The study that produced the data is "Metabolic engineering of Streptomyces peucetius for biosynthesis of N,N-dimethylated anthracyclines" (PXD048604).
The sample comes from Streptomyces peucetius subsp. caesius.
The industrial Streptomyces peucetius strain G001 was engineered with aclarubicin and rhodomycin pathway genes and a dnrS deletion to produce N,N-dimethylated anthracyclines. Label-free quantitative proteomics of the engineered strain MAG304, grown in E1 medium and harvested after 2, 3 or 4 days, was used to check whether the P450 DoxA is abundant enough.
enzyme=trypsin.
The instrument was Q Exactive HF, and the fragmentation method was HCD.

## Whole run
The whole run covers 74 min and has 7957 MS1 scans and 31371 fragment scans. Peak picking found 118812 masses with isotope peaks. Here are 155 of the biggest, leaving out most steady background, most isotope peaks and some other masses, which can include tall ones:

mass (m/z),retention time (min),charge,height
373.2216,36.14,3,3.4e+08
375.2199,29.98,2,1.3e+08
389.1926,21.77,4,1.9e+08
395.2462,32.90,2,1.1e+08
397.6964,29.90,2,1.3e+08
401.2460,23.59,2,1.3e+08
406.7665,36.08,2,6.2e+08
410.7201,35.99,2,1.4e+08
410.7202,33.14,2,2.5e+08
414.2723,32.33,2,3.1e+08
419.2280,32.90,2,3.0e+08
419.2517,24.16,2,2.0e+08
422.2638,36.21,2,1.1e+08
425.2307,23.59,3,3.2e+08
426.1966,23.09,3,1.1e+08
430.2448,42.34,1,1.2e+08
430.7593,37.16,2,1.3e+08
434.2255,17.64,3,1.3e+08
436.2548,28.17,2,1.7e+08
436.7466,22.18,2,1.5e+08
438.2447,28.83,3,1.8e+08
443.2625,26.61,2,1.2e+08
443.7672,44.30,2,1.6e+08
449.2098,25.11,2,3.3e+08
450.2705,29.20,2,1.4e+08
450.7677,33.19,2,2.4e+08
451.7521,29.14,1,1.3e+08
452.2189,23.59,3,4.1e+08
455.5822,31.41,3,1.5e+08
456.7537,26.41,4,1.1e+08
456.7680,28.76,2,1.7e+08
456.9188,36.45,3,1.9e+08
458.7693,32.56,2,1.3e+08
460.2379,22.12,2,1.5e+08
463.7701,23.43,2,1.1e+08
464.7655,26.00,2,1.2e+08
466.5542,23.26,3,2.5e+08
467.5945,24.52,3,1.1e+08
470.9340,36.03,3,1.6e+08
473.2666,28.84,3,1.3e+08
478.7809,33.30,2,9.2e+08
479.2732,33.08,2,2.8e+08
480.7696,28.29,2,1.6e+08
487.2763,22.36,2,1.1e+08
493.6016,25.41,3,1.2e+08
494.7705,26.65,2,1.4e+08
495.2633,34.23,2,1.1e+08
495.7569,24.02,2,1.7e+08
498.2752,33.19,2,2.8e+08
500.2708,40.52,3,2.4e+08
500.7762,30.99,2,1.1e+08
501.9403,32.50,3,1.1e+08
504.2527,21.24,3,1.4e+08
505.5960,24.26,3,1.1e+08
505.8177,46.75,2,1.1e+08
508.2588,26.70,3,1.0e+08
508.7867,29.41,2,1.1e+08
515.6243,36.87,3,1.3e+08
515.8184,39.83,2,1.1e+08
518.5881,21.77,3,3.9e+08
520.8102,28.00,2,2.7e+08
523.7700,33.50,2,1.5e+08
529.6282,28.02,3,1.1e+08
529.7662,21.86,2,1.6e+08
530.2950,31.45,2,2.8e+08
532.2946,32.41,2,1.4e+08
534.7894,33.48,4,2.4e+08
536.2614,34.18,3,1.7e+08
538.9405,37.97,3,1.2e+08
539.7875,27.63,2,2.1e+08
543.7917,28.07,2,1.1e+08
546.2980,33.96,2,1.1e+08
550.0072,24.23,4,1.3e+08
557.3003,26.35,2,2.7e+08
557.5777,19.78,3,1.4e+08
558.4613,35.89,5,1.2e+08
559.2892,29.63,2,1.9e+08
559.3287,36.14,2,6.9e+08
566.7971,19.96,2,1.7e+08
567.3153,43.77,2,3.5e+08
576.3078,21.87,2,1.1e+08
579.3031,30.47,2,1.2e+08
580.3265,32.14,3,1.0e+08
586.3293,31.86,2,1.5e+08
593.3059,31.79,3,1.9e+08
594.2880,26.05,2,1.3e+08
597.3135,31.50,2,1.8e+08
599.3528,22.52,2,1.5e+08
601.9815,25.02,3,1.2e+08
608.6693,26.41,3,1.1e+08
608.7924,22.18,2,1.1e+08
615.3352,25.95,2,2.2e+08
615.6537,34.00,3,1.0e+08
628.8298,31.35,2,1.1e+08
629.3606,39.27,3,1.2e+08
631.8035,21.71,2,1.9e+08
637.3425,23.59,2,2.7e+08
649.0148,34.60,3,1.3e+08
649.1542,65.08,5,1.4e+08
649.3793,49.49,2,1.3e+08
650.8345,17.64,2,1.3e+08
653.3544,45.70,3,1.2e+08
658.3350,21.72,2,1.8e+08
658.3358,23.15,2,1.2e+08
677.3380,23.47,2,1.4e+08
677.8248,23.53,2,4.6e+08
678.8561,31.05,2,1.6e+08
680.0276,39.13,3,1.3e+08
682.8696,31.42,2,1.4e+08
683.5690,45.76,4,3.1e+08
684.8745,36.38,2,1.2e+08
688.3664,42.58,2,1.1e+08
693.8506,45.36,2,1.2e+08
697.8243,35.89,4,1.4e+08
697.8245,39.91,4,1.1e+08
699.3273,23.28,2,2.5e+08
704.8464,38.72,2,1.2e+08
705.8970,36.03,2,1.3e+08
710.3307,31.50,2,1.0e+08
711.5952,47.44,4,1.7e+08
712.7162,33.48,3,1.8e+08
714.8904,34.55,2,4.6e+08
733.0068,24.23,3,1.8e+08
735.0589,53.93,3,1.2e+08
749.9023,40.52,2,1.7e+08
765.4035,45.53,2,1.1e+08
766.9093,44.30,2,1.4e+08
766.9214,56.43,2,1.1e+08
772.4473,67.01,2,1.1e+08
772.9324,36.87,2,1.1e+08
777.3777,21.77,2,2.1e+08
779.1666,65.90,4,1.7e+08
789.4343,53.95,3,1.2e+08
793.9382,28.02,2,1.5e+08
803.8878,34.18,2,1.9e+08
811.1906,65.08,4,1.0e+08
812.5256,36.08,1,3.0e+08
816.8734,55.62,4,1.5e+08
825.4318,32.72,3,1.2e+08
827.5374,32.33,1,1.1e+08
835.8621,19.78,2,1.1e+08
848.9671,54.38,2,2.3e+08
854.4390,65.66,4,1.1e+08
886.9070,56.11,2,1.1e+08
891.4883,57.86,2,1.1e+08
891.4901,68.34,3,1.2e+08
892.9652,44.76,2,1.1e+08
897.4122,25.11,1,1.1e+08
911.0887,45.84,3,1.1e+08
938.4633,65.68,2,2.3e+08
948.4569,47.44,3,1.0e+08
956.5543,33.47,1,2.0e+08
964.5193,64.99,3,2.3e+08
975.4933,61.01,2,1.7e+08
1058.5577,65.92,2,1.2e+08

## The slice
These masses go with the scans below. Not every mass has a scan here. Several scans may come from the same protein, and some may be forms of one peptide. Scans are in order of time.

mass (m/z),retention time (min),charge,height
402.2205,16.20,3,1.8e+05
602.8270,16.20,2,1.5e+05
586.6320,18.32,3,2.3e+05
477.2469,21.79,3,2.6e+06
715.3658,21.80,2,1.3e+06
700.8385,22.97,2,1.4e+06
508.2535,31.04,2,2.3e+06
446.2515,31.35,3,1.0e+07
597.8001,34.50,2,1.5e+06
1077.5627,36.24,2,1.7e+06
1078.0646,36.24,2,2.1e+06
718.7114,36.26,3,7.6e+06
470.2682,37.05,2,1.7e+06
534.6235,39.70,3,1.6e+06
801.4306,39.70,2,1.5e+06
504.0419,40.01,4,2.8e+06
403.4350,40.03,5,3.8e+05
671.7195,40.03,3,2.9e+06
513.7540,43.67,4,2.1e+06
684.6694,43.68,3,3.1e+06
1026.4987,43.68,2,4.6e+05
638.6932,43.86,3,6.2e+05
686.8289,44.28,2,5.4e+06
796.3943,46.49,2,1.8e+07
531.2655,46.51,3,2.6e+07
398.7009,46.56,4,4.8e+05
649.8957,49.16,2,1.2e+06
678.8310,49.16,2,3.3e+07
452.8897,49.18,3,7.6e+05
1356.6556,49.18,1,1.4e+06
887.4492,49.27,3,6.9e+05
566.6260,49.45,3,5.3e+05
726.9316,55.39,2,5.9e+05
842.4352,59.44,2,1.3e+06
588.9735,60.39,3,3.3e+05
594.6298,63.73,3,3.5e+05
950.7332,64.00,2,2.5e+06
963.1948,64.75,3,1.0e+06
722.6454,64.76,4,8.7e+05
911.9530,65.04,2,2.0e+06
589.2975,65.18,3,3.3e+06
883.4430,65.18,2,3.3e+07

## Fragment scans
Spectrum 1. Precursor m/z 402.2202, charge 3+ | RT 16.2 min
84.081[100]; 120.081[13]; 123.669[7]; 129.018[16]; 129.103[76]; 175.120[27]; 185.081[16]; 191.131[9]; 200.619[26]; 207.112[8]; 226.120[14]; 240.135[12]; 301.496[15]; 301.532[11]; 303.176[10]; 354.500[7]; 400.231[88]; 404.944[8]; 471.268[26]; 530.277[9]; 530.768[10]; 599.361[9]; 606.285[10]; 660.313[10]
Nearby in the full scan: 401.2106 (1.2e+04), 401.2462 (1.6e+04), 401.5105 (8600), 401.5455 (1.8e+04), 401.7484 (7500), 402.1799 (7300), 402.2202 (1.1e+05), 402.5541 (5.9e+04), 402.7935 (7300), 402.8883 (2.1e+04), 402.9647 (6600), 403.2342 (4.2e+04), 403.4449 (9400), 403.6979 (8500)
Peak labels:
175.120 → y1 +R
303.176 → y2 +Q
400.231 → y3 +P
200.619 → y3(2+)
471.268 → y4 +A
599.361 → y5 +K
606.285 → b5
240.135 → b2-17
226.120 → internal PQ
84.081 → imm(K-17)
120.081 → imm(F)
Suggested sequence: KQSFDKAPQR
Match probability: 99%
Other candidates: -

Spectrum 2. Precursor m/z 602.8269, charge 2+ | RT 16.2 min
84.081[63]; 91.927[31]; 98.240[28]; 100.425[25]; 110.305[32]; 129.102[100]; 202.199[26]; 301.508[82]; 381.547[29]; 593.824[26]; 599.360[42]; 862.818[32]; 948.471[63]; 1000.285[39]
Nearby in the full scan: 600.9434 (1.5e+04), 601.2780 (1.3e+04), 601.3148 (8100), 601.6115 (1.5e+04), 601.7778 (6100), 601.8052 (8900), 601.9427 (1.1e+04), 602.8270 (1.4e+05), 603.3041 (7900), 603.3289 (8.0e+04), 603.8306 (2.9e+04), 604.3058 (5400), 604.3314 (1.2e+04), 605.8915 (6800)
Peak labels:
599.360 → y5
948.471 → y8 +SFD
593.824 → prec-18(2+)
84.081 → imm(K-17)
Suggested sequence: KQSFDKAPQR
Match probability: 60%
Other candidates: -

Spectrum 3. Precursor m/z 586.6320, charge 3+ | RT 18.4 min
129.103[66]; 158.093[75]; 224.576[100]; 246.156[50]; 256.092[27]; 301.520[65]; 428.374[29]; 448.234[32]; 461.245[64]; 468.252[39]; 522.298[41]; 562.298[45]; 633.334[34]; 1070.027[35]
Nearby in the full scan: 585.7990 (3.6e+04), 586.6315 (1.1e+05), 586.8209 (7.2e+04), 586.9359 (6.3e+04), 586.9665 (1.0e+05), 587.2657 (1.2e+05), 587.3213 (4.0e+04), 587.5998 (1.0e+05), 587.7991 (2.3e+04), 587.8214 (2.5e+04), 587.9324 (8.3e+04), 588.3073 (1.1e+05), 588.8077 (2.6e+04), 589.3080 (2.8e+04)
Peak labels:
246.156 → y2 +AR
461.245 → y5 +GSA
562.298 → y6 +T
633.334 → y7 +A
158.093 → y1-17
Suggested sequence: TAHDKAVTEATATGSAAR
Match probability: 60%
Other candidates: -
From: SDR family NAD(P)-dependent oxidoreductase (OGH68_33590, A0ABY6IFW1), if the peptide is right

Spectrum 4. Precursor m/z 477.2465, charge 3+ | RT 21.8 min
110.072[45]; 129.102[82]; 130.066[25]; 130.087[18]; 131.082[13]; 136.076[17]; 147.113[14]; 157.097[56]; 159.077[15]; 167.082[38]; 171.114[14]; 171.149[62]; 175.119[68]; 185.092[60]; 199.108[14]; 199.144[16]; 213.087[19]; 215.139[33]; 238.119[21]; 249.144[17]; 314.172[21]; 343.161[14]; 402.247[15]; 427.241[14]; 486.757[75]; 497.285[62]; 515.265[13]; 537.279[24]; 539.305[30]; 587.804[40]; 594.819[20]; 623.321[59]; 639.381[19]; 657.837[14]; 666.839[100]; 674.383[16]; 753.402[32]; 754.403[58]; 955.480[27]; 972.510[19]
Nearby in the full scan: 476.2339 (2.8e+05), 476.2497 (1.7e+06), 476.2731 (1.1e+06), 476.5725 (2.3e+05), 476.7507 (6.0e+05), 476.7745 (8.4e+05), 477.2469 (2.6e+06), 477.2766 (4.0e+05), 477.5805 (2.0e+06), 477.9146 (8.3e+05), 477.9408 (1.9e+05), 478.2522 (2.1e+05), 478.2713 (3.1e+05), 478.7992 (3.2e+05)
Peak labels:
175.119 → y1 +R
972.510 → y9
486.757 → y9(2+)
537.279 → y10(2+) +T
587.804 → y11(2+) +T
623.321 → y12(2+) +A
666.839 → y13(2+) +S
185.092 → b2 +PS
539.305 → y5-17
955.480 → y9-17
657.837 → y13-18(2+)
167.082 → b2-18
238.119 → b3-18
157.097 → a2
131.082 → internal SA-28
159.077 → internal SA
171.114 → internal TP-28
199.108 → internal TP
Suggested sequence: PSATTPTMSAGPRR
Match probability: 90%
Other candidates: -

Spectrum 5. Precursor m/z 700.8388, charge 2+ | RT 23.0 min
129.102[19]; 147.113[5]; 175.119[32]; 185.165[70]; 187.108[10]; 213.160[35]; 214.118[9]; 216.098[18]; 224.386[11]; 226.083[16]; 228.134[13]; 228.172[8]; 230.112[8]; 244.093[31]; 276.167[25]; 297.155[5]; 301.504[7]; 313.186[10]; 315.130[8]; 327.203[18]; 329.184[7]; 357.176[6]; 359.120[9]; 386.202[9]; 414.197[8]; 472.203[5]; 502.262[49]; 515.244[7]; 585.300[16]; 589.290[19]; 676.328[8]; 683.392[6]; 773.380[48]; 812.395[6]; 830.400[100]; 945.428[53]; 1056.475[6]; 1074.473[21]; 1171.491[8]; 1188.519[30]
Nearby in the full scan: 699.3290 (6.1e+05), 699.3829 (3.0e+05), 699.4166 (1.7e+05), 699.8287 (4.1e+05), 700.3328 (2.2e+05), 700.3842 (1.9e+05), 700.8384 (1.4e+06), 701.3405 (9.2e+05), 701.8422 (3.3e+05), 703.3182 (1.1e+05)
Peak labels:
175.119 → y1 +R
276.167 → y2 +T
502.262 → y4 +PE
589.290 → y5 +S
676.328 → y6 +S
773.380 → y7 +P
830.400 → y8 +G
945.428 → y9 +D
1074.473 → y10 +E
1188.519 → y11 +N
213.160 → b2 +VL
327.203 → b3 +N
812.395 → y8-18
1171.491 → y11-17
185.165 → a2
216.098 → internal NE-28
226.083 → internal NE-18
228.134 → internal LN
244.093 → internal NE
357.176 → internal LNE
359.120 → internal NED
472.203 → internal LNED
Suggested sequence: VLNEDGPSSPETR
Match probability: 99%
Other candidates: -

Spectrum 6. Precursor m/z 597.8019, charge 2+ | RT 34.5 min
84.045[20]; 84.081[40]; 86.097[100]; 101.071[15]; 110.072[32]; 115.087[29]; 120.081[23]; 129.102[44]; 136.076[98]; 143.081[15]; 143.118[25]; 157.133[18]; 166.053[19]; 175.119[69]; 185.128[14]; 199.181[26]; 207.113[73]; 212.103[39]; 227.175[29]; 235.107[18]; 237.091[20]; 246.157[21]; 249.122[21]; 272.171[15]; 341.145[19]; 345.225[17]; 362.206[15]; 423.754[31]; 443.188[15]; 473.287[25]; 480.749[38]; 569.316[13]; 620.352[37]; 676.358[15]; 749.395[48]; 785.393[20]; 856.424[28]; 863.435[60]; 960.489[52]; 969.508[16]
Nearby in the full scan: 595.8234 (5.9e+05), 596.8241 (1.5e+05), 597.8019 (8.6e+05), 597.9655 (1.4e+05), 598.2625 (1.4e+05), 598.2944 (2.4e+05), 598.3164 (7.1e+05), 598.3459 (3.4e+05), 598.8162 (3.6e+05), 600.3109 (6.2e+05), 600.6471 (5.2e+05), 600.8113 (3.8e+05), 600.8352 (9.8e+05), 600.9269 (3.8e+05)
Peak labels:
175.119 → y1 +R
246.157 → y2 +A
345.225 → y3 +V
473.287 → y4 +Q
620.352 → y5 +F
749.395 → y6 +E
863.435 → y7 +N
960.489 → y8 +P
480.749 → y8(2+)
235.107 → b2 +AY
207.113 → a2
212.103 → internal PN
341.145 → internal PNE
84.045 → imm(E-18)
101.071 → imm(Q)
120.081 → imm(F)
136.076 → imm(Y)
Suggested sequence: AYPNEFQVAR
Match probability: 99%
Other candidates: -

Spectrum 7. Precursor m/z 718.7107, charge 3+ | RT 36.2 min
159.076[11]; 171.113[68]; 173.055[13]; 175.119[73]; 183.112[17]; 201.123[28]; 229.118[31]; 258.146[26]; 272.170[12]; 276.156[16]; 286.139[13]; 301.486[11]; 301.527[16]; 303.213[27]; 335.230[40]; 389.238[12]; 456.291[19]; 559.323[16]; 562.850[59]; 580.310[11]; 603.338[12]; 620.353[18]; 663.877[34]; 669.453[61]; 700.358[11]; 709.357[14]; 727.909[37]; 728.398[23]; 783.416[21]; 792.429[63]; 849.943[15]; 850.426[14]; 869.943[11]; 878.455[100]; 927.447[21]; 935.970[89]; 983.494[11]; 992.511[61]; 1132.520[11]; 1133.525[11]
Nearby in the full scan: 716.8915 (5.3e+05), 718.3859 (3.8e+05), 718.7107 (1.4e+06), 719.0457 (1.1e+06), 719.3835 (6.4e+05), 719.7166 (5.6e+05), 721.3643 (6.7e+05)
Peak labels:
175.119 → y1 +R
272.170 → y2 +P
669.453 → y5 +LRK
335.230 → y5(2+)
562.850 → y10(2+)
663.877 → y12(2+) +SD
727.909 → y13(2+) +Q
792.429 → y14(2+) +E
849.943 → y15(2+) +D
878.455 → y16(2+) +G
935.970 → y17(2+) +D
992.511 → y18(2+) +L
171.113 → b2 +AV
869.943 → y16-17(2+)
927.447 → y17-17(2+)
173.055 → internal DG
201.123 → internal LD-28
229.118 → internal LD
286.139 → internal LDG
Suggested sequence: AVLDGDEQSDVVAADLRKPR
Match probability: 99%
Other candidates: -

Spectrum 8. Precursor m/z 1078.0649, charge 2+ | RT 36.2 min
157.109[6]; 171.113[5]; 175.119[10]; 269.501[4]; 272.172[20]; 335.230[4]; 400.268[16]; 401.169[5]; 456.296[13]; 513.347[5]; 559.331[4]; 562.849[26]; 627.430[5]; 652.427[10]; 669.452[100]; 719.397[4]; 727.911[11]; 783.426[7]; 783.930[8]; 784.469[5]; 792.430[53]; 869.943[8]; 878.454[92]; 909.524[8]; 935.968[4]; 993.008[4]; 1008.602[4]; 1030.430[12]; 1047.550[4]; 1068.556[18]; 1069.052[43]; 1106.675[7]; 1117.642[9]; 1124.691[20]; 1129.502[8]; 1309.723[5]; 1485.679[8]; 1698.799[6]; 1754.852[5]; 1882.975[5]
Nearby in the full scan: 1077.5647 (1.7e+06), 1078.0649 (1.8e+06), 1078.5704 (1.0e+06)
Peak labels:
175.119 → y1 +R
272.172 → y2 +P
400.268 → y3 +K
669.452 → y5 +LR
1124.691 → y10
562.849 → y10(2+)
727.911 → y13(2+) +QSD
792.430 → y14(2+) +E
878.454 → y16(2+) +GD
935.968 → y17(2+) +D
171.113 → b2 +AV
1030.430 → b10
1129.502 → b11 +V
1485.679 → b15
1754.852 → b17 +LR
157.109 → y1-18
652.427 → y5-17
909.524 → y8-17
1008.602 → y9-17
1106.675 → y10-18
1309.723 → y12-17
719.397 → y13-17(2+)
783.426 → y14-18(2+)
869.943 → y16-17(2+)
1068.556 → prec-18(2+)
1069.052 → prec-17(2+)
401.169 → internal LDGD
783.930 → y14-18(2+) M+1
Suggested sequence: AVLDGDEQSDVVAADLRKPR picked at isotope +1
Match probability: 99%
Other candidates: -

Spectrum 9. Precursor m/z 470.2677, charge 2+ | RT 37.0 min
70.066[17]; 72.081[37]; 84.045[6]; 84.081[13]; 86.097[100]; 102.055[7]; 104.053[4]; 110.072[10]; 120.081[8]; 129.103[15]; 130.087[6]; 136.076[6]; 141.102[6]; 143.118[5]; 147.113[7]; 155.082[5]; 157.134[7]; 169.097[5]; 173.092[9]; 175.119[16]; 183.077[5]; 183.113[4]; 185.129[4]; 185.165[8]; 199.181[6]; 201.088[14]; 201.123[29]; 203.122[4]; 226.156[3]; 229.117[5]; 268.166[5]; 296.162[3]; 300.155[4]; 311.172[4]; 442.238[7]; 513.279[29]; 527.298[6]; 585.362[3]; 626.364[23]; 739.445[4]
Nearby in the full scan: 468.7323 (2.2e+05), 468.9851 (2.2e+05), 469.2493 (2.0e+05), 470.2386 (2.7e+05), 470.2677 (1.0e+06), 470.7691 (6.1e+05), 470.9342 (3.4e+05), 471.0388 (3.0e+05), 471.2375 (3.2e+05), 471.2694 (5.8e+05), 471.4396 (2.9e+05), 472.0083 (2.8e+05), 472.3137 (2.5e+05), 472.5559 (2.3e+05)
Peak labels:
175.119 → y1 +R
527.298 → y5
185.129 → b2 +AL
300.155 → b3 +D
157.134 → a2
268.166 → internal LPG
70.066 → imm(P)
86.097 → imm(L/I)
Suggested sequence: ALDLPGTPR
Match probability: 90%
Other candidates: -

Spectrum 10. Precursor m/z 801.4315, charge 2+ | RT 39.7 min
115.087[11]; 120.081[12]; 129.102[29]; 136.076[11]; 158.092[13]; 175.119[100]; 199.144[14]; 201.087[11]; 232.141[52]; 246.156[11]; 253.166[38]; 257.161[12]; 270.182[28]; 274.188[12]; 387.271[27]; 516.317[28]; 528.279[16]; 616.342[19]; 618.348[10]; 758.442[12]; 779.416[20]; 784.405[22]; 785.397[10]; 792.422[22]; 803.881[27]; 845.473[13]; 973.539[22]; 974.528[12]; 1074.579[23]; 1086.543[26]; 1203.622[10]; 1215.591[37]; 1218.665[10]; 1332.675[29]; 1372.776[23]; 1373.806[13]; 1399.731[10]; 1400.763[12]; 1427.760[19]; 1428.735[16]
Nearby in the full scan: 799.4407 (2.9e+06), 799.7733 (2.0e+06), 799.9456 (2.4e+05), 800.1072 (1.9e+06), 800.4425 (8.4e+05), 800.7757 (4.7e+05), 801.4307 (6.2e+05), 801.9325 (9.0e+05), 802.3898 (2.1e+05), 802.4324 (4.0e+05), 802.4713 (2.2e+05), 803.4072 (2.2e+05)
Peak labels:
175.119 → y1 +R
274.188 → y2 +V
387.271 → y3 +I
516.317 → y4 +E
758.442 → y6 +LE
845.473 → y7 +S
973.539 → y9 +GA
1074.579 → y10 +T
1203.622 → y11 +E
1332.675 → y12 +E
528.279 → b4
1086.543 → b10
1215.591 → b11 +E
158.092 → y1-17
257.161 → y2-17
253.166 → b2-17
792.422 → prec-18(2+)
Suggested sequence: LREETGASLEEIVR
Match probability: 99%
Other candidates: -

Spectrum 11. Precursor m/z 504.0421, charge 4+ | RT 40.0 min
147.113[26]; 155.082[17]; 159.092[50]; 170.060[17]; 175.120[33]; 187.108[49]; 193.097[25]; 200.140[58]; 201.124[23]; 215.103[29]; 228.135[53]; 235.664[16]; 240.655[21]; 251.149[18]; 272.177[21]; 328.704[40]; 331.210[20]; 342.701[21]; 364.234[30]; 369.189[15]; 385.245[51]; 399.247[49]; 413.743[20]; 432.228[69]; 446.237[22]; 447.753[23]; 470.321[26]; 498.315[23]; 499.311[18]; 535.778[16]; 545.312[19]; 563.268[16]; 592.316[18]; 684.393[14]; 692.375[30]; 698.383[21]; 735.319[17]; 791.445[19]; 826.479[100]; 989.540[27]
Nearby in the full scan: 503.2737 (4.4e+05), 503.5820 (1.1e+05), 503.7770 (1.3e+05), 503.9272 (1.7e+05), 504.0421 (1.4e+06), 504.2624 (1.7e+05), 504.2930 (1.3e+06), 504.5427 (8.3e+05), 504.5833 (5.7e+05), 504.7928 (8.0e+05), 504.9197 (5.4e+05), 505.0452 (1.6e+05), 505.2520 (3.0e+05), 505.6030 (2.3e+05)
Peak labels:
147.113 → y1 +K
826.479 → y7
413.743 → y7(2+)
989.540 → y8 +Y
399.247 → b4
498.315 → b5 +V
684.393 → b6 +W
342.701 → b6(2+)
240.655 → b5-18(2+)
447.753 → b8-17(2+)
470.321 → a5
369.189 → internal PDR
159.092 → imm(W)
Suggested sequence: RGGKVWINIYPDRPLTK
Match probability: 90%
Other candidates: -
From: Large ribosomal subunit protein uL16 (rplP, A0ABY6IAK6)

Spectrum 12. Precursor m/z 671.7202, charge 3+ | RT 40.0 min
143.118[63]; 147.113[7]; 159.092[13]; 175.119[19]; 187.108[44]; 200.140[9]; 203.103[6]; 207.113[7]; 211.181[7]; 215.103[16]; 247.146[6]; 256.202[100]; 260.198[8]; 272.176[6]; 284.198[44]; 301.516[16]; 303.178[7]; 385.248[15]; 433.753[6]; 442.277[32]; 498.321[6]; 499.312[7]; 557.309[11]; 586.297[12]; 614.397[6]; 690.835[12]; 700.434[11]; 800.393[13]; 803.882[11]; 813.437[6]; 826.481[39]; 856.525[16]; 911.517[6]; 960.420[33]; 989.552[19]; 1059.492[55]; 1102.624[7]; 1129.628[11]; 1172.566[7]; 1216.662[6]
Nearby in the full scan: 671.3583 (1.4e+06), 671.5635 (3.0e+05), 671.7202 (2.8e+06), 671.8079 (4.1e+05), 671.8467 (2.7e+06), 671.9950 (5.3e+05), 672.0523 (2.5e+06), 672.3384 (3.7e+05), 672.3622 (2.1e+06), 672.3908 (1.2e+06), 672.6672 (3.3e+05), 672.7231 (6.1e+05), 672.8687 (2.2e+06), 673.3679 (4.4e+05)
Same neutral mass as scan 11, at another charge and at about the same time. The peaks in common include that scan's b5, y1, y7 and y8.
Peak labels:
147.113 → y1 +K
614.397 → y5
826.481 → y7 +PD
989.552 → y8 +Y
1102.624 → y9 +I
1216.662 → y10 +N
498.321 → b5
911.517 → b8 +WIN
159.092 → imm(W)
Suggested sequence: RGGKVWINIYPDRPLTK
Match probability: 90%
Other candidates: -
From: Large ribosomal subunit protein uL16 (rplP, A0ABY6IAK6)

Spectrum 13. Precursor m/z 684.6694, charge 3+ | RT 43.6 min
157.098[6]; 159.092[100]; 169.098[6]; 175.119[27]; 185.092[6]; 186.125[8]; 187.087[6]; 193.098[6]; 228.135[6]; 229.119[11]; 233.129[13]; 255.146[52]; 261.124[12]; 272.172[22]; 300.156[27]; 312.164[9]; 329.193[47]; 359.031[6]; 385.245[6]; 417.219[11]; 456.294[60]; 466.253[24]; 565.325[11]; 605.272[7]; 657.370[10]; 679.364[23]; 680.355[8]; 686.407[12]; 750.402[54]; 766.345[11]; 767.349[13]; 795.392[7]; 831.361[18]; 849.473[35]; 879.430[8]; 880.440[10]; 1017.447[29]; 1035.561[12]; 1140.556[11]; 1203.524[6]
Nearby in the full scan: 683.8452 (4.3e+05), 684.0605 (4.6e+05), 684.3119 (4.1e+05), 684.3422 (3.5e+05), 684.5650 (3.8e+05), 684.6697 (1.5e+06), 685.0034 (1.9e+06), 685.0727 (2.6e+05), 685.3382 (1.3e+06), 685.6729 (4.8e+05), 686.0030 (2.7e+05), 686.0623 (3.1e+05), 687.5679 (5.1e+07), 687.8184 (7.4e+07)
Peak labels:
175.119 → y1 +R
329.193 → y3 +PG
466.253 → y4 +H
565.325 → y5 +V
679.364 → y6 +N
750.402 → y7 +A
849.473 → y8 +V
605.272 → b7
831.361 → b9 +PE
1017.447 → b10 +W
1203.524 → b11 +W
312.164 → y3-17
880.440 → y16-17(2+)
157.098 → internal SP-28
185.092 → internal SP
186.125 → internal GK
159.092 → imm(W)
Suggested sequence: MGSGKGSPEWWVANVHPGR
Match probability: 99%
Other candidates: -
From: Large ribosomal subunit protein uL16 (rplP, A0ABY6IAK6)

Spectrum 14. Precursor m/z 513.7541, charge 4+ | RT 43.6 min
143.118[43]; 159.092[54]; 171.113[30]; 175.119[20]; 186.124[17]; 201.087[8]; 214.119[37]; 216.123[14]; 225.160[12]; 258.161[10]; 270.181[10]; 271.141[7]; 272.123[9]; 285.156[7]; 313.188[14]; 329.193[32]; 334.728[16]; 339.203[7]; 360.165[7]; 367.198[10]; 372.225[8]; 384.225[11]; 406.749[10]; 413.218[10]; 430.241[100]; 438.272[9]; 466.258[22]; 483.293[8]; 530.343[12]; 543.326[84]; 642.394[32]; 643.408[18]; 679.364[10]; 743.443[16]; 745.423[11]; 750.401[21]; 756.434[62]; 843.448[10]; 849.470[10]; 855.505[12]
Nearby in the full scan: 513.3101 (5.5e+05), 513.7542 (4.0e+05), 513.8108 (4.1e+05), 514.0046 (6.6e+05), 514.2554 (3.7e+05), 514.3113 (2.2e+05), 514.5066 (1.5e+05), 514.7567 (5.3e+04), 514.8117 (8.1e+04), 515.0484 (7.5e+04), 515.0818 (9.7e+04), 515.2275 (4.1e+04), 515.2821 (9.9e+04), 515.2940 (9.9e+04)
The same neutral mass as scan 13, at another charge and at about the same time. Shared peaks include scan 13's y1, y3, y6, y7 and y8.
Peak labels:
175.119 → y1 +R
329.193 → y3 +PG
679.364 → y6 +NVH
750.401 → y7 +A
849.470 → y8 +V
285.156 → internal VAN
159.092 → imm(W)
Suggested sequence: MGSGKGSPEWWVANVHPGR
Match probability: 90%
Other candidates: -
From: Large ribosomal subunit protein uL16 (rplP, A0ABY6IAK6)
Probably co-isolated: GLVNVLPTGR, 2+, precursor 513.31. Ions: b2 171.113, b3 270.181, b4 384.225, y4 430.241, b5 483.293, y5 543.326, y6 642.394, y7 756.434, y8 855.505

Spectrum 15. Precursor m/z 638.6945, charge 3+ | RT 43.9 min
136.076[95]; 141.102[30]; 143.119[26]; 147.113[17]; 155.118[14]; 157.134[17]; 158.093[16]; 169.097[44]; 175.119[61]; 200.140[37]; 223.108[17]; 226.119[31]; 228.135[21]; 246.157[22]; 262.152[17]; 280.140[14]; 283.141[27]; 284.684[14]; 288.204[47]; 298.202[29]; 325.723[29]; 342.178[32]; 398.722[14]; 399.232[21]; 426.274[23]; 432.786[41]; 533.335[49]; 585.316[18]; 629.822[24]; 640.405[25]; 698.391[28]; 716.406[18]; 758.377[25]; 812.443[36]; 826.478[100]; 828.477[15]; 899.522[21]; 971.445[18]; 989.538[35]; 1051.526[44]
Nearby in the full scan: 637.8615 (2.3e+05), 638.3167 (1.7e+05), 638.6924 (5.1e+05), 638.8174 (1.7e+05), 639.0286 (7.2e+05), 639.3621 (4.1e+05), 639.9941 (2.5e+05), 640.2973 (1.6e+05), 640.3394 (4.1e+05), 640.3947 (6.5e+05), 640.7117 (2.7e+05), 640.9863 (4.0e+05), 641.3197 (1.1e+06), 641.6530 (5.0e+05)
Peak labels:
147.113 → y1 +K
826.478 → y7
989.538 → y8 +Y
399.232 → b4
585.316 → b5 +W
698.391 → b6 +I
812.443 → b7 +N
283.141 → b3-17
136.076 → imm(Y)
Suggested sequence: [Carbamidomethyl]-GGKVWINIYPDRPLTK
Match probability: 20%
Other candidates: GGK[Carbamidomethyl]VWINIYPDRPLTK (confidence 15%)
The doubt is over which residue is modified.
From: Large ribosomal subunit protein uL16 (rplP, A0ABY6IAK6), if the peptide is right

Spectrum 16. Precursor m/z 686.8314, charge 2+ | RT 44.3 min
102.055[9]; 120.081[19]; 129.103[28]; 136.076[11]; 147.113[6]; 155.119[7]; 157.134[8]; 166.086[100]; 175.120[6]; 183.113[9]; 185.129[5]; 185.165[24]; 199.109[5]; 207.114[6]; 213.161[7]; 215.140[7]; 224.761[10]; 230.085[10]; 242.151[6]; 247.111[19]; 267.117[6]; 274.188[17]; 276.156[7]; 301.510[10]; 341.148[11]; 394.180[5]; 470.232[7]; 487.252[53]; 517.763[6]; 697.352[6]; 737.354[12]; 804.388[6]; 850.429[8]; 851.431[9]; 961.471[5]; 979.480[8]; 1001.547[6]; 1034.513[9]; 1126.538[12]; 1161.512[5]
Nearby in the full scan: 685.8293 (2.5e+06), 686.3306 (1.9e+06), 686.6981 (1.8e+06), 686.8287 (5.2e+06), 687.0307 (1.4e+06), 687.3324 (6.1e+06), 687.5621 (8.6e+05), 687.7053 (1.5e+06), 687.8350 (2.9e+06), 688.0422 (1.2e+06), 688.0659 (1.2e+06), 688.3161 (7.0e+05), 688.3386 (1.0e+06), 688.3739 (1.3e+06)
Peak labels:
147.113 → y1 +K
276.156 → y2 +E
487.252 → y4 +PN
737.354 → y6 +SY
850.429 → y7 +L
979.480 → y8 +E
1126.538 → y9 +F
247.111 → b2 +VM[Oxidation]
394.180 → b3 +F
129.103 → y1-18
470.232 → y4-17
961.471 → y8-18
183.113 → b2-64
341.148 → internal PNE
102.055 → imm(E)
120.081 → imm(F)
136.076 → imm(Y)
851.431 → y7 M+1
Suggested sequence: VM[Oxidation]FELSYPNEK
Match probability: 99%
Other candidates: -
From: Large ribosomal subunit protein uL16 (rplP, A0ABY6IAK6)

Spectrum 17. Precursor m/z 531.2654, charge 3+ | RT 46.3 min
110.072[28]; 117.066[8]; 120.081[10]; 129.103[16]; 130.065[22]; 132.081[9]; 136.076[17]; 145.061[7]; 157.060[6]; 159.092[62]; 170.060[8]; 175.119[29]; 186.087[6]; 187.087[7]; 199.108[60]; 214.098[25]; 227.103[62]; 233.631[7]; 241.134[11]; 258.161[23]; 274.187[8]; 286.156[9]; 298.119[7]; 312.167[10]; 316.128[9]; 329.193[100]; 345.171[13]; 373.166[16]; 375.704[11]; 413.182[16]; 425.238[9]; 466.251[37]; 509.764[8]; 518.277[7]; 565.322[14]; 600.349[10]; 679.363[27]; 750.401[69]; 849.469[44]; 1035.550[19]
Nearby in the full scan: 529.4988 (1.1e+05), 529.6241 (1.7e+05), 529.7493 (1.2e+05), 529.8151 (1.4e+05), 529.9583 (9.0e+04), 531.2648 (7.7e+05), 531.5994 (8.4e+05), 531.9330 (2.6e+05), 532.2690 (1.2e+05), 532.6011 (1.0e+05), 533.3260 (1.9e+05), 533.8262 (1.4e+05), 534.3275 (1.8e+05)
Relative to scan 13, this peptide measures about 460.21 Da lighter. Shared peaks include that scan's y1, y3, y4, y5, y6, y7 and y8. Shifted by that mass: that scan's b7 to 145.061 (b2 here).
Peak labels:
175.119 → y1 +R
329.193 → y3 +PG
466.251 → y4 +H
233.631 → y4(2+)
565.322 → y5 +V
679.363 → y6 +N
750.401 → y7 +A
375.704 → y7(2+)
849.469 → y8 +V
425.238 → y8(2+)
1035.550 → y9 +W
518.277 → y9(2+)
145.061 → b2 +GS
312.167 → y3-17
509.764 → y9-17(2+)
117.066 → a2
186.087 → internal AN
199.108 → internal PE-28
227.103 → internal PE
258.161 → internal WV-28
286.156 → internal WV
298.119 → internal EW-18
316.128 → internal EW
345.171 → internal WW-28
373.166 → internal WW
413.182 → internal PEW
110.072 → imm(H)
159.092 → imm(W)
Suggested sequence: GSPEWWVANVHPGR
Match probability: 99%
Other candidates: -
From: Large ribosomal subunit protein uL16 (rplP, A0ABY6IAK6)

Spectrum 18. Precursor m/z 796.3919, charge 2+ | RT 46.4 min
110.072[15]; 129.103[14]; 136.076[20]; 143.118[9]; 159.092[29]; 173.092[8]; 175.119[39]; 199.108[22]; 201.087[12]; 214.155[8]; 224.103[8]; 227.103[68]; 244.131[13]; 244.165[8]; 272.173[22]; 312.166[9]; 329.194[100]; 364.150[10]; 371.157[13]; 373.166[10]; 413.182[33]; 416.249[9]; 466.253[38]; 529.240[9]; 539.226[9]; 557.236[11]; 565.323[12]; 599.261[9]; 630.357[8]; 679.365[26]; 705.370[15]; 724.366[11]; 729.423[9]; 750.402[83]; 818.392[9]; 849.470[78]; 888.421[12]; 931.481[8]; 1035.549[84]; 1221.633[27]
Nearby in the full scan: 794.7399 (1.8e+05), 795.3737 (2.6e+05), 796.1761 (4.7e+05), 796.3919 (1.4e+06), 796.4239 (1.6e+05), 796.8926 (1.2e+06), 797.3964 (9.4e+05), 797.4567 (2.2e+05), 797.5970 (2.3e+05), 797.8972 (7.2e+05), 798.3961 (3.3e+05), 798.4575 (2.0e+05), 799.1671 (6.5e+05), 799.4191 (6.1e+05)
The same neutral mass as scan 17, at another charge and at about the same time. The peaks in common include that scan's y1, y3, y4, y5, y6, y7, y8 and y9.
Peak labels:
175.119 → y1 +R
329.194 → y3 +PG
466.253 → y4 +H
565.323 → y5 +V
679.365 → y6 +N
750.402 → y7 +A
849.470 → y8 +V
1035.549 → y9 +W
1221.633 → y10 +W
724.366 → y12(2+) +PE
371.157 → b4
557.236 → b5 +W
312.166 → y3-17
224.103 → b3-18
539.226 → b5-18
529.240 → a5
199.108 → internal PE-28
227.103 → internal PE
373.166 → internal WW
413.182 → internal PEW
599.261 → internal PEWW
110.072 → imm(H)
159.092 → imm(W)
Suggested sequence: GSPEWWVANVHPGR
Match probability: 99%
Other candidates: -
From: Large ribosomal subunit protein uL16 (rplP, A0ABY6IAK6)

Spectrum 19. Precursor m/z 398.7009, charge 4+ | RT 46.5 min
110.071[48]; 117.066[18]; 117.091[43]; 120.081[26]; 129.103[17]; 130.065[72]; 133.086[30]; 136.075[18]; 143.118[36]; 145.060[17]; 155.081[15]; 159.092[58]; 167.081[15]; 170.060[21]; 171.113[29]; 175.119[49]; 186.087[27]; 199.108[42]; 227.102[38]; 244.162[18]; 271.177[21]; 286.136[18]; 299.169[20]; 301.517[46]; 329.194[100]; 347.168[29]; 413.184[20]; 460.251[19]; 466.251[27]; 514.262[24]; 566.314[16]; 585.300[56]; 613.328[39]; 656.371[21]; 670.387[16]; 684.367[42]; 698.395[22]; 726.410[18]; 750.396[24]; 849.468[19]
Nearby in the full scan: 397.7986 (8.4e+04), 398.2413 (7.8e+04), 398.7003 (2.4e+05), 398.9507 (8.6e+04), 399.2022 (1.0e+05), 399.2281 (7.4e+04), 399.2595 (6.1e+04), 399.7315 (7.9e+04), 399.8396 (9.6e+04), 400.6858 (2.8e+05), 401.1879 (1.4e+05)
Same neutral mass as scan 17, in a different charge state and at about the same time. The peaks in common include scan 17's b2, y1, y3, y4, y7 and y8.
Peak labels:
175.119 → y1 +R
329.194 → y3 +PG
466.251 → y4 +H
750.396 → y7 +ANV
849.468 → y8 +V
145.060 → b2 +GS
117.066 → a2
413.184 → internal PEW
110.071 → imm(H)
159.092 → imm(W)
Suggested sequence: GSPEWWVANVHPGR
Match probability: 90%
Other candidates: -
From: Large ribosomal subunit protein uL16 (rplP, A0ABY6IAK6)

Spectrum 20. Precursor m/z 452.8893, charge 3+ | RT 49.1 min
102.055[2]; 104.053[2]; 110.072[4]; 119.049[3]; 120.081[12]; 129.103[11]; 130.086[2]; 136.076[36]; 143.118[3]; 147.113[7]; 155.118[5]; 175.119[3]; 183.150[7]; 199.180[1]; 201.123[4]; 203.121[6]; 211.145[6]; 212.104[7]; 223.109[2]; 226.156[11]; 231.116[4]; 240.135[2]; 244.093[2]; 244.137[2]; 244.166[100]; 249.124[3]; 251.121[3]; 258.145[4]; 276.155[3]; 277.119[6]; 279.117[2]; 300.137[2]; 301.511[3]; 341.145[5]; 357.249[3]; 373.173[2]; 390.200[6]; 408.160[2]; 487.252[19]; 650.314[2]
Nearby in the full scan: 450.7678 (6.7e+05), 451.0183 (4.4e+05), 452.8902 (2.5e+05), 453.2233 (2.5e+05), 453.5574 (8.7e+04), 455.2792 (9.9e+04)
Against scan 16, this peptide measures about 16.00 Da lighter. Shared peaks include that scan's y1, y2 and y4. Shifted by that mass: scan 16's b2 to 231.116.
Peak labels:
147.113 → y1 +K
276.155 → y2 +E
390.200 → y3 +N
487.252 → y4 +P
650.314 → y5 +Y
231.116 → b2 +VM
129.103 → y1-18
130.086 → y1-17
258.145 → y2-18
373.173 → y3-17
203.121 → a2
341.145 → internal PNE
408.160 → internal MFE
102.055 → imm(E)
104.053 → imm(M)
120.081 → imm(F)
136.076 → imm(Y)
Suggested sequence: VMFELSYPNEK
Match probability: 99%
Other candidates: -
From: Large ribosomal subunit protein uL16 (rplP, A0ABY6IAK6)

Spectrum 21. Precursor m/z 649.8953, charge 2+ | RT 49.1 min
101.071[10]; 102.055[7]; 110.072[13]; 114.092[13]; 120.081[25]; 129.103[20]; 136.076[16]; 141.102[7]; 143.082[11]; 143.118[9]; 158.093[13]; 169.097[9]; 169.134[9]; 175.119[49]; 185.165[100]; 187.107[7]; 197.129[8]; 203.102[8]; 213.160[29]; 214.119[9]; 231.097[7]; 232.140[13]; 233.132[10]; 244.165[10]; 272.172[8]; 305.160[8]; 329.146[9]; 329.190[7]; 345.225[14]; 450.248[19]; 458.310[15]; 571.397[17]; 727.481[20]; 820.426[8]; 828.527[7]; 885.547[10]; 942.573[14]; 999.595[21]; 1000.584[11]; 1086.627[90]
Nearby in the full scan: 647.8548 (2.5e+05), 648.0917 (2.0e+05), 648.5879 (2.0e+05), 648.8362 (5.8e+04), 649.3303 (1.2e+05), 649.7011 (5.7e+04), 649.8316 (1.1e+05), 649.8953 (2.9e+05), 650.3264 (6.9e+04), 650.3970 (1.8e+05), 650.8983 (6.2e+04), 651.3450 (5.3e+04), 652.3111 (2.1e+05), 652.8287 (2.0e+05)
Peak labels: none made
Suggested sequence: no confident match

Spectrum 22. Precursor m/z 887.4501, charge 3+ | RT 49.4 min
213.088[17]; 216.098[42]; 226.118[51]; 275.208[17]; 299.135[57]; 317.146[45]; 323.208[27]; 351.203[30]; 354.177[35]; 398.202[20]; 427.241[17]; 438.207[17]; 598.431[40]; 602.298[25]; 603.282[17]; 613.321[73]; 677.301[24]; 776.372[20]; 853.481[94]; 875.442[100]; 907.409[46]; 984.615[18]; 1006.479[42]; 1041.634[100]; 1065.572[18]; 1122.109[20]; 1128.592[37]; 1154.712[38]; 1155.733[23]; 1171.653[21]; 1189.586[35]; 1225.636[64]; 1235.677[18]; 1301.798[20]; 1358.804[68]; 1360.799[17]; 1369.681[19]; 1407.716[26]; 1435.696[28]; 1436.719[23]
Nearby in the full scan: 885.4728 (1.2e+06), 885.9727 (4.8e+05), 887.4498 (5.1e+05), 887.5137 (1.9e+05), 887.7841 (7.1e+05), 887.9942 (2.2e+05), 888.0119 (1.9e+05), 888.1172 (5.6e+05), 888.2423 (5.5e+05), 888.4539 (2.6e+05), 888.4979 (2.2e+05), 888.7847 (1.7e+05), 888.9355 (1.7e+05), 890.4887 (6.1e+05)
Peak labels:
875.442 → y8
1128.592 → y11 +PGV
1225.636 → y12 +P
613.321 → y12(2+)
1369.681 → y14 +GS
677.301 → b6
776.372 → b7 +V
907.409 → b8 +M
1006.479 → b9 +V
1435.696 → b14
216.098 → internal AGS
299.135 → internal TTN-18
317.146 → internal TTN
351.203 → internal PPGV
Suggested sequence: RYNAGDVMVITAGSPPGVPGTTNMVR
Match probability: 90%
Other candidates: -

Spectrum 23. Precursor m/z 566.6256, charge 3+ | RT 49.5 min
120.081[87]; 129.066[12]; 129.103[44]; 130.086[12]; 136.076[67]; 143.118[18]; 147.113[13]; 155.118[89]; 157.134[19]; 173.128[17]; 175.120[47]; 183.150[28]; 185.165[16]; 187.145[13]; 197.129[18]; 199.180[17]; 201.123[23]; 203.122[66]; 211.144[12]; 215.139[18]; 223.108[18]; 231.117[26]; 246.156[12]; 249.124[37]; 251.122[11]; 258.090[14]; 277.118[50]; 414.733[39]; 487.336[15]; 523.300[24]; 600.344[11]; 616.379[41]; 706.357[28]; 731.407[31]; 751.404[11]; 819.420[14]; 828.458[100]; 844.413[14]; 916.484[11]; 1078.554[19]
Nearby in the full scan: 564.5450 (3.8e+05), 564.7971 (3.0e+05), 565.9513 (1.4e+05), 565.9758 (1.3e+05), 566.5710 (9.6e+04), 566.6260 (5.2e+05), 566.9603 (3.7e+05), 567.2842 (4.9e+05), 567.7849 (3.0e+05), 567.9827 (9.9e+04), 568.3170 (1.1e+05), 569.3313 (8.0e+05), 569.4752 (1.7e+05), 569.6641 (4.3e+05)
Relative to scan 20, this peptide measures about 341.21 Da heavier. Recurring here: that scan's b2. Moved by the same mass: that scan's y3 to 731.407 (y6 here), y4 to 828.458 (y7 here).
Peak labels:
175.120 → y1 +R
246.156 → y2 +A
487.336 → y4 +KI
616.379 → y5 +E
731.407 → y6 +N[Deamidated]
828.458 → y7 +P
414.733 → y7(2+)
1078.554 → y9 +SY
231.117 → b2 +VM
203.122 → a2
173.128 → internal LS-28
201.123 → internal LS
249.124 → internal FE-28
277.118 → internal FE
120.081 → imm(F)
136.076 → imm(Y)
Suggested sequence: VMFELSYPN[Deamidated]EKIAR
Match probability: 99%
Other candidates: -
From: Large ribosomal subunit protein uL16 (rplP, A0ABY6IAK6)

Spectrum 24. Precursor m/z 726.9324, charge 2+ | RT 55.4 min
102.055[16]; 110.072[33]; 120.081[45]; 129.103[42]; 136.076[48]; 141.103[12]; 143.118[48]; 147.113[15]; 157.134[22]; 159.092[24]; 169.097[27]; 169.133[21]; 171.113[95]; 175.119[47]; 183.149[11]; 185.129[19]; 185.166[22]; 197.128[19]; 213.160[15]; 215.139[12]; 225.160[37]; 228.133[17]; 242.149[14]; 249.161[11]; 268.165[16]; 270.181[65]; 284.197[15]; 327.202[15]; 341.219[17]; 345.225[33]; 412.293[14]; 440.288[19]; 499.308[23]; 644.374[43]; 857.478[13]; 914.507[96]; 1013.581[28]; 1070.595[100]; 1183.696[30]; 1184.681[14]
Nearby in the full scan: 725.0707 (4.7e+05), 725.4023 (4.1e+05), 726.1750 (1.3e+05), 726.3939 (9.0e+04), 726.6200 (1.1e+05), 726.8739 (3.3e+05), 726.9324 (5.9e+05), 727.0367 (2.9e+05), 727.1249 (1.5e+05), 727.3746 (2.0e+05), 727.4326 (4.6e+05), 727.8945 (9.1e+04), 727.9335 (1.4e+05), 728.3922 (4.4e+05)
Peak labels:
175.119 → y1 +R
345.225 → y3 +VA
644.374 → y6 +ALD
857.478 → y8 +NV
914.507 → y9 +G
1013.581 → y10 +V
1070.595 → y11 +G
1183.696 → y12 +L
171.113 → b2 +VA
270.181 → b3 +V
440.288 → b5 +LG
143.118 → a2
412.293 → a5
157.134 → internal AL-28
185.129 → internal AL
185.166 → internal VL-28
213.160 → internal VL
284.197 → internal AVL
327.202 → internal LGVG
341.219 → internal AVLG
Suggested sequence: VAVLGVGNVALDVAR
Match probability: 99%
Other candidates: -
From: ferredoxin--NADP(+) reductase (OGH68_11430, A0ABY6I740)

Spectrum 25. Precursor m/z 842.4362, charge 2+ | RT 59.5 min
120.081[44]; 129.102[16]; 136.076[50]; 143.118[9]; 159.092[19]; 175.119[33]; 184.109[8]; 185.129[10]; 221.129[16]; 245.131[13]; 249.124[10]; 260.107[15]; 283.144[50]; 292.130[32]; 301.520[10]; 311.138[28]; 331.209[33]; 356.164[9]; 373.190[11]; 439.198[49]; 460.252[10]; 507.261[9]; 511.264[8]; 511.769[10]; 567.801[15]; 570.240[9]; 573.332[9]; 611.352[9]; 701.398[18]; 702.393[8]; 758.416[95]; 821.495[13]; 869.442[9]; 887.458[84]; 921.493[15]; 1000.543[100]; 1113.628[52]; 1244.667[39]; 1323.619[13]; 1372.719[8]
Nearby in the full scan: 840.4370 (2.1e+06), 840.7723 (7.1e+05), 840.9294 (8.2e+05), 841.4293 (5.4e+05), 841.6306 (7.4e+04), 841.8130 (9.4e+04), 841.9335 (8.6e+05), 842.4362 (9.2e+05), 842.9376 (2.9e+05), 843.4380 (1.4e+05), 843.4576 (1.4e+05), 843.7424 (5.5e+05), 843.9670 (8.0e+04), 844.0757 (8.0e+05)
Peak labels:
175.119 → y1 +R
331.209 → y3 +GV
460.252 → y4 +E
573.332 → y5 +L
701.398 → y7 +GA
758.416 → y8 +G
887.458 → y9 +E
1000.543 → y10 +L
1113.628 → y11 +L
1244.667 → y12 +M
1372.719 → y13 +Q
311.138 → b2 +FY
439.198 → b3 +Q
570.240 → b4 +M
869.442 → y9-18
283.144 → a2
185.129 → internal AL
245.131 → internal ML
260.107 → internal QM
292.130 → internal YQ
373.190 → internal QML
120.081 → imm(F)
136.076 → imm(Y)
Suggested sequence: FYQMLLEGGALEGVR picked at isotope +1
Match probability: 99%
Other candidates: -

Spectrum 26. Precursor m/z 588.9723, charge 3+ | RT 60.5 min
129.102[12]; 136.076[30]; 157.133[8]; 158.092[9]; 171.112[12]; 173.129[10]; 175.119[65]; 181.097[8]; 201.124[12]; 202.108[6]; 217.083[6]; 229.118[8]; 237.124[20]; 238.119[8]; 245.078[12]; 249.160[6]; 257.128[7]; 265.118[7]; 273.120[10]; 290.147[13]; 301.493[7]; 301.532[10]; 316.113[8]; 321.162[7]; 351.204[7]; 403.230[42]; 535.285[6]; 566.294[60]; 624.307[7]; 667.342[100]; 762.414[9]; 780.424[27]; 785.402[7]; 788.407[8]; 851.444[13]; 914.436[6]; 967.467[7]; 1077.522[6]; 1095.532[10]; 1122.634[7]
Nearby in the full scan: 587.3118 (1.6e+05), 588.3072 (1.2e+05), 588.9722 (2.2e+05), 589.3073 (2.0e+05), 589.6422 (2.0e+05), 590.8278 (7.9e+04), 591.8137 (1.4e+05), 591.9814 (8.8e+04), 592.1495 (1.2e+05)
Peak labels:
175.119 → y1 +R
290.147 → y2 +D
403.230 → y3 +I
566.294 → y4 +Y
667.342 → y5 +T
780.424 → y6 +L
1095.532 → y9 +DEA
171.112 → b2 +LG
785.402 → b8
914.436 → b9 +E
158.092 → y1-17
273.120 → y2-17
762.414 → y6-18
1077.522 → y9-18
351.204 → b4-18
967.467 → b10-18
173.129 → internal TV-28
201.124 → internal TV
217.083 → internal DE-28
229.118 → internal ID
237.124 → internal TY-28
245.078 → internal DE
265.118 → internal TY
316.113 → internal DEA
136.076 → imm(Y)
Suggested sequence: LGPTTTVDEALTYIDR
Match probability: 99%
Other candidates: -

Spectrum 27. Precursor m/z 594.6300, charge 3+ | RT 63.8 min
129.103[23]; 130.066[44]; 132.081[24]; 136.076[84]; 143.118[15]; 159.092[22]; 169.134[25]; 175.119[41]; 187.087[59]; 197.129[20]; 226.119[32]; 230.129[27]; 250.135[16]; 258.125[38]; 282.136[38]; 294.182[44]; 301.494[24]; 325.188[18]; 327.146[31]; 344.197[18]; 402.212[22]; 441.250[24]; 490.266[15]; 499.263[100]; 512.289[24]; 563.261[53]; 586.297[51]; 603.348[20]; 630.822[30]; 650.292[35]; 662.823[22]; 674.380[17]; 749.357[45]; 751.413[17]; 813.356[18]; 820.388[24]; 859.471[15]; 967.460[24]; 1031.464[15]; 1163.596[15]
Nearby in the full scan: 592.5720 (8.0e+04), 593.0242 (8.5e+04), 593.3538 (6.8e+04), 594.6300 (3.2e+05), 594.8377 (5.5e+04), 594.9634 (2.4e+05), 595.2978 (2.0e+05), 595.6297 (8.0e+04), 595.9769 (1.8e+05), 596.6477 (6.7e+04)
Peak labels:
175.119 → y1 +R
563.261 → y5
282.136 → y5(2+)
650.292 → y6 +S
813.356 → y7 +Y
1031.464 → y9 +FA
662.823 → y12(2+) +PPV
258.125 → b2 +AW
751.413 → b7
327.146 → b3-18
230.129 → a2
226.119 → internal PGA
294.182 → internal PPV
344.197 → internal PVF
441.250 → internal PPVF
512.289 → internal PPVFA
136.076 → imm(Y)
159.092 → imm(W)
Suggested sequence: AWSLPPVFAYSPGAM[Dioxidation]R
Match probability: 35%
Other candidates: -

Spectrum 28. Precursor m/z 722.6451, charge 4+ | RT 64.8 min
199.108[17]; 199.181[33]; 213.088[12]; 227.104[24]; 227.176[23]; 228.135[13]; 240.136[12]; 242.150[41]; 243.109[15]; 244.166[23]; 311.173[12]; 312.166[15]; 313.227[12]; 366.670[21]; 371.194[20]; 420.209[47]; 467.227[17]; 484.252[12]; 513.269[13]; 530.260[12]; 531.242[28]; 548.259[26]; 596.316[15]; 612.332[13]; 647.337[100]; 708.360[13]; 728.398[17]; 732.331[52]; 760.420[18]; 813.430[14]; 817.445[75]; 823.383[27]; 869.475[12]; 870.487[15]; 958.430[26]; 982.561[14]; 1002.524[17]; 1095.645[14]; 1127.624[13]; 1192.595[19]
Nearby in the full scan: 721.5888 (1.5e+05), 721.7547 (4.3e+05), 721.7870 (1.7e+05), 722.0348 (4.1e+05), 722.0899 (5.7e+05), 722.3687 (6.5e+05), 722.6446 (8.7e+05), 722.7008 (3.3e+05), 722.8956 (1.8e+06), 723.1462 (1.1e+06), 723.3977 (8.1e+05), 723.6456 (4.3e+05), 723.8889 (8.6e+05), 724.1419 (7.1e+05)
Peak labels:
420.209 → y4
647.337 → y6 +VQ
760.420 → y7 +I
817.445 → y8 +G
1002.524 → y10 +GQ
242.150 → b3 +VAA
612.332 → b7
869.475 → b9 +KE
982.561 → b10 +I
1095.645 → b11 +L
530.260 → y5-18
531.242 → y5-17
199.181 → internal IL-28
227.176 → internal IL
228.135 → internal VQ
243.109 → internal GQG
371.194 → internal AAVE
Suggested sequence: VAAVEAAKEILEKGDTLFGQGIVQGSEK
Match probability: 90%
Other candidates: -

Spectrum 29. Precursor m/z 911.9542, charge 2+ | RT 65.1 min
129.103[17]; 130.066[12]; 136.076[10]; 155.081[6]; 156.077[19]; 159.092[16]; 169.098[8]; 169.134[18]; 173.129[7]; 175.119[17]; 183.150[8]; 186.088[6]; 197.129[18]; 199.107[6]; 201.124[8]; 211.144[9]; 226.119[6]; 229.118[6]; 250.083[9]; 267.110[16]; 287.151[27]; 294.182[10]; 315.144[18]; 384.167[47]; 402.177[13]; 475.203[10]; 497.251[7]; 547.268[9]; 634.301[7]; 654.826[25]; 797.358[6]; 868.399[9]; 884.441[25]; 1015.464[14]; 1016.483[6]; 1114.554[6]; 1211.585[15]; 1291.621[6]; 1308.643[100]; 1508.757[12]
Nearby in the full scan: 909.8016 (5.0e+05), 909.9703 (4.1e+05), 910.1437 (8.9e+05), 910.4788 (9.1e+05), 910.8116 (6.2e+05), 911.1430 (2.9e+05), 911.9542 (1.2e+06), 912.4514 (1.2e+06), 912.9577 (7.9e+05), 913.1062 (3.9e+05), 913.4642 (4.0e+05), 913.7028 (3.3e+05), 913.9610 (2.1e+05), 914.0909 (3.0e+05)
Peak labels:
175.119 → y1 +R
547.268 → y5
634.301 → y6 +S
797.358 → y7 +Y
868.399 → y8 +A
1015.464 → y9 +F
1114.554 → y10 +V
1211.585 → y11 +P
1308.643 → y12 +P
654.826 → y12(2+)
1508.757 → y14 +SL
315.144 → b2 +[Carbamidomethyl]-AW
402.177 → b3 +S
1291.621 → y12-17
384.167 → b3-18
497.251 → b4-18
287.151 → a2
155.081 → internal PG
169.134 → internal PV-28
173.129 → internal SL-28
183.150 → internal LP-28
197.129 → internal PV
201.124 → internal SL
211.144 → internal LP
226.119 → internal PGA
294.182 → internal PPV
136.076 → imm(Y)
159.092 → imm(W)
Suggested sequence: [Carbamidomethyl]-AWSLPPVFAYSPGAM[Oxidation]R
Match probability: 70%
Other candidates: -

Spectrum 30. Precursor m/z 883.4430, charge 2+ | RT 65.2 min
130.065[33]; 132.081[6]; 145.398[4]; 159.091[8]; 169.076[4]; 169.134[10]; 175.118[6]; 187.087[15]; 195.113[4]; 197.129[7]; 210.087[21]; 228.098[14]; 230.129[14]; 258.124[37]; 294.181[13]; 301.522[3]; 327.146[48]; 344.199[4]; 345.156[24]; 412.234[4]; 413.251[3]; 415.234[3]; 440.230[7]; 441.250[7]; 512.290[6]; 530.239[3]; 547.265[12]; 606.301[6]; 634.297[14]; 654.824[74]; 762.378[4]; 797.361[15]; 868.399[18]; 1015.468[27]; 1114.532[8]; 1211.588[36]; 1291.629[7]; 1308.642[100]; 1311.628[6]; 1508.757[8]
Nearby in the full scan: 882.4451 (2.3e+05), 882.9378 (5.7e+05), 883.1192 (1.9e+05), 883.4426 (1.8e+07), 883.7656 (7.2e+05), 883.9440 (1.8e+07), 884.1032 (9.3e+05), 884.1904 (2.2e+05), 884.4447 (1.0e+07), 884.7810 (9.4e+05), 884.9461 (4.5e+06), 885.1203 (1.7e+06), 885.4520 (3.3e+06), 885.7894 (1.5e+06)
Peak labels:
175.118 → y1 +R
547.265 → y5
634.297 → y6 +S
797.361 → y7 +Y
868.399 → y8 +A
1015.468 → y9 +F
1114.532 → y10 +V
1211.588 → y11 +P
606.301 → y11(2+)
1308.642 → y12 +P
654.824 → y12(2+)
1508.757 → y14 +SL
258.124 → b2 +AW
345.156 → b3 +S
530.239 → y5-17
327.146 → b3-18
440.230 → b4-18
230.129 → a2
169.134 → internal PV-28
195.113 → internal PP
197.129 → internal PV
294.181 → internal PPV
344.199 → internal PVF
415.234 → internal PVFA
441.250 → internal PPVF
512.290 → internal PPVFA
159.091 → imm(W)
Suggested sequence: AWSLPPVFAYSPGAM[Oxidation]R
Match probability: 98%
Other candidates: -

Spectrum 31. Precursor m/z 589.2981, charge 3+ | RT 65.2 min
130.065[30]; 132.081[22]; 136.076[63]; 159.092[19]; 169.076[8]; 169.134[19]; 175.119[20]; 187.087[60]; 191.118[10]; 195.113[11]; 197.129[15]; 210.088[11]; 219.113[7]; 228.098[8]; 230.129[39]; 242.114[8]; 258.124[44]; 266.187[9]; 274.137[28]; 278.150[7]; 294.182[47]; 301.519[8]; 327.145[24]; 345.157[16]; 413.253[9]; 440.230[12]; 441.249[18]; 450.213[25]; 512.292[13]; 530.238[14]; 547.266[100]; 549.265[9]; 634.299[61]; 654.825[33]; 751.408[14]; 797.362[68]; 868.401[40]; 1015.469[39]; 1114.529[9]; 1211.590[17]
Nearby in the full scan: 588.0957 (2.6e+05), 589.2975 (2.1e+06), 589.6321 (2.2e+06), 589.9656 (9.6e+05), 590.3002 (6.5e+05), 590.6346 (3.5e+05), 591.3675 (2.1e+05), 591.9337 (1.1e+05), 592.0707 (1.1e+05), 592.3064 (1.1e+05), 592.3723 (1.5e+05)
The same neutral mass as scan 30, in a different charge state and at about the same time. Shared peaks include that scan's y5, y6, y7, y8, y9, y10, y11 and y12(2+).
Peak labels:
175.119 → y1 +R
450.213 → y4 +GAM[Oxidation]
547.266 → y5 +P
274.137 → y5(2+)
634.299 → y6 +S
797.362 → y7 +Y
868.401 → y8 +A
1015.469 → y9 +F
1114.529 → y10 +V
1211.590 → y11 +P
654.825 → y12(2+) +P
258.124 → b2 +AW
345.157 → b3 +S
751.408 → b7
530.238 → y5-17
327.145 → b3-18
440.230 → b4-18
230.129 → a2
169.134 → internal PV-28
191.118 → internal FA-28
195.113 → internal PP
197.129 → internal PV
219.113 → internal FA
242.114 → internal SPG
294.182 → internal PPV
441.249 → internal PPVF
136.076 → imm(Y)
159.092 → imm(W)
Suggested sequence: AWSLPPVFAYSPGAM[Oxidation]R
Match probability: 99%
Other candidates: -

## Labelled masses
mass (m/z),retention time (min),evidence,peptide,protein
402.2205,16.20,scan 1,KQSFDKAPQR,-
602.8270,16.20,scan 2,KQSFDKAPQR (uncertain),-
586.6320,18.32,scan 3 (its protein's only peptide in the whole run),TAHDKAVTEATATGSAAR (uncertain),"SDR family NAD(P)-dependent oxidoreductase (A0ABY6IFW1), if the peptide is right (rests on one peptide)"
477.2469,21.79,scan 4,PSATTPTMSAGPRR,-
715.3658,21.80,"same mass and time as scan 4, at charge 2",PSATTPTMSAGPRR,-
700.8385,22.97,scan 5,VLNEDGPSSPETR,-
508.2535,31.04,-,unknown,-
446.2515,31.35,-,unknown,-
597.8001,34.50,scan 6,AYPNEFQVAR,-
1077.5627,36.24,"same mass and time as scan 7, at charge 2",AVLDGDEQSDVVAADLRKPR,-
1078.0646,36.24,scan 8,AVLDGDEQSDVVAADLRKPR picked at isotope +1,-
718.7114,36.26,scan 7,AVLDGDEQSDVVAADLRKPR,-
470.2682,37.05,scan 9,ALDLPGTPR,-
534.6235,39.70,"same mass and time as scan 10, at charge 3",LREETGASLEEIVR,-
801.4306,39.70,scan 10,LREETGASLEEIVR,-
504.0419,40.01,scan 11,RGGKVWINIYPDRPLTK,rplP
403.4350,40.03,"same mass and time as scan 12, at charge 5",RGGKVWINIYPDRPLTK,rplP
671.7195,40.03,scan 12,RGGKVWINIYPDRPLTK,rplP
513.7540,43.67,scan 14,MGSGKGSPEWWVANVHPGR,rplP
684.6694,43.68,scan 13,MGSGKGSPEWWVANVHPGR,rplP
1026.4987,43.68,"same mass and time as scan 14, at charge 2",MGSGKGSPEWWVANVHPGR,rplP
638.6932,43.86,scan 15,[Carbamidomethyl]-GGKVWINIYPDRPLTK (only a guess),"rplP, if the peptide is right"
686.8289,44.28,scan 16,VM[Oxidation]FELSYPNEK,rplP
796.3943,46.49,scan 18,GSPEWWVANVHPGR,rplP
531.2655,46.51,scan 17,GSPEWWVANVHPGR,rplP
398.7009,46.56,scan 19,GSPEWWVANVHPGR,rplP
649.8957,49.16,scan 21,unknown,-
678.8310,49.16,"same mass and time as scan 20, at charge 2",VMFELSYPNEK,rplP
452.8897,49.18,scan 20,VMFELSYPNEK,rplP
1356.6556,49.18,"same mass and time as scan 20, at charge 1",VMFELSYPNEK,rplP
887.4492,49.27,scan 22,RYNAGDVMVITAGSPPGVPGTTNMVR,-
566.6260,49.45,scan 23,VMFELSYPN[Deamidated]EKIAR,rplP
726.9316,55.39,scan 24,VAVLGVGNVALDVAR,ferredoxin--NADP(+) reductase (A0ABY6I740)
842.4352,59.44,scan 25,FYQMLLEGGALEGVR picked at isotope +1,-
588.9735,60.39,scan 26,LGPTTTVDEALTYIDR,-
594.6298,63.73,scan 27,AWSLPPVFAYSPGAM[Dioxidation]R (only a guess),-
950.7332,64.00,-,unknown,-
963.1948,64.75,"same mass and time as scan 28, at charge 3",VAAVEAAKEILEKGDTLFGQGIVQGSEK,-
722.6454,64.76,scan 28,VAAVEAAKEILEKGDTLFGQGIVQGSEK,-
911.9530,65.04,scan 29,[Carbamidomethyl]-AWSLPPVFAYSPGAM[Oxidation]R (uncertain),-
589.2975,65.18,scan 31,AWSLPPVFAYSPGAM[Oxidation]R,-
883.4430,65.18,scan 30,AWSLPPVFAYSPGAM[Oxidation]R,-

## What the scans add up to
- Scans 11, 12, 13, 14, 16, 17, 18, 19, 20 and 23: 5 peptides of Large ribosomal subunit protein uL16 (rplP, A0ABY6IAK6). These scans cover residues 60-76 and 83-115 of its 139 residues. Scan 15 may belong here too.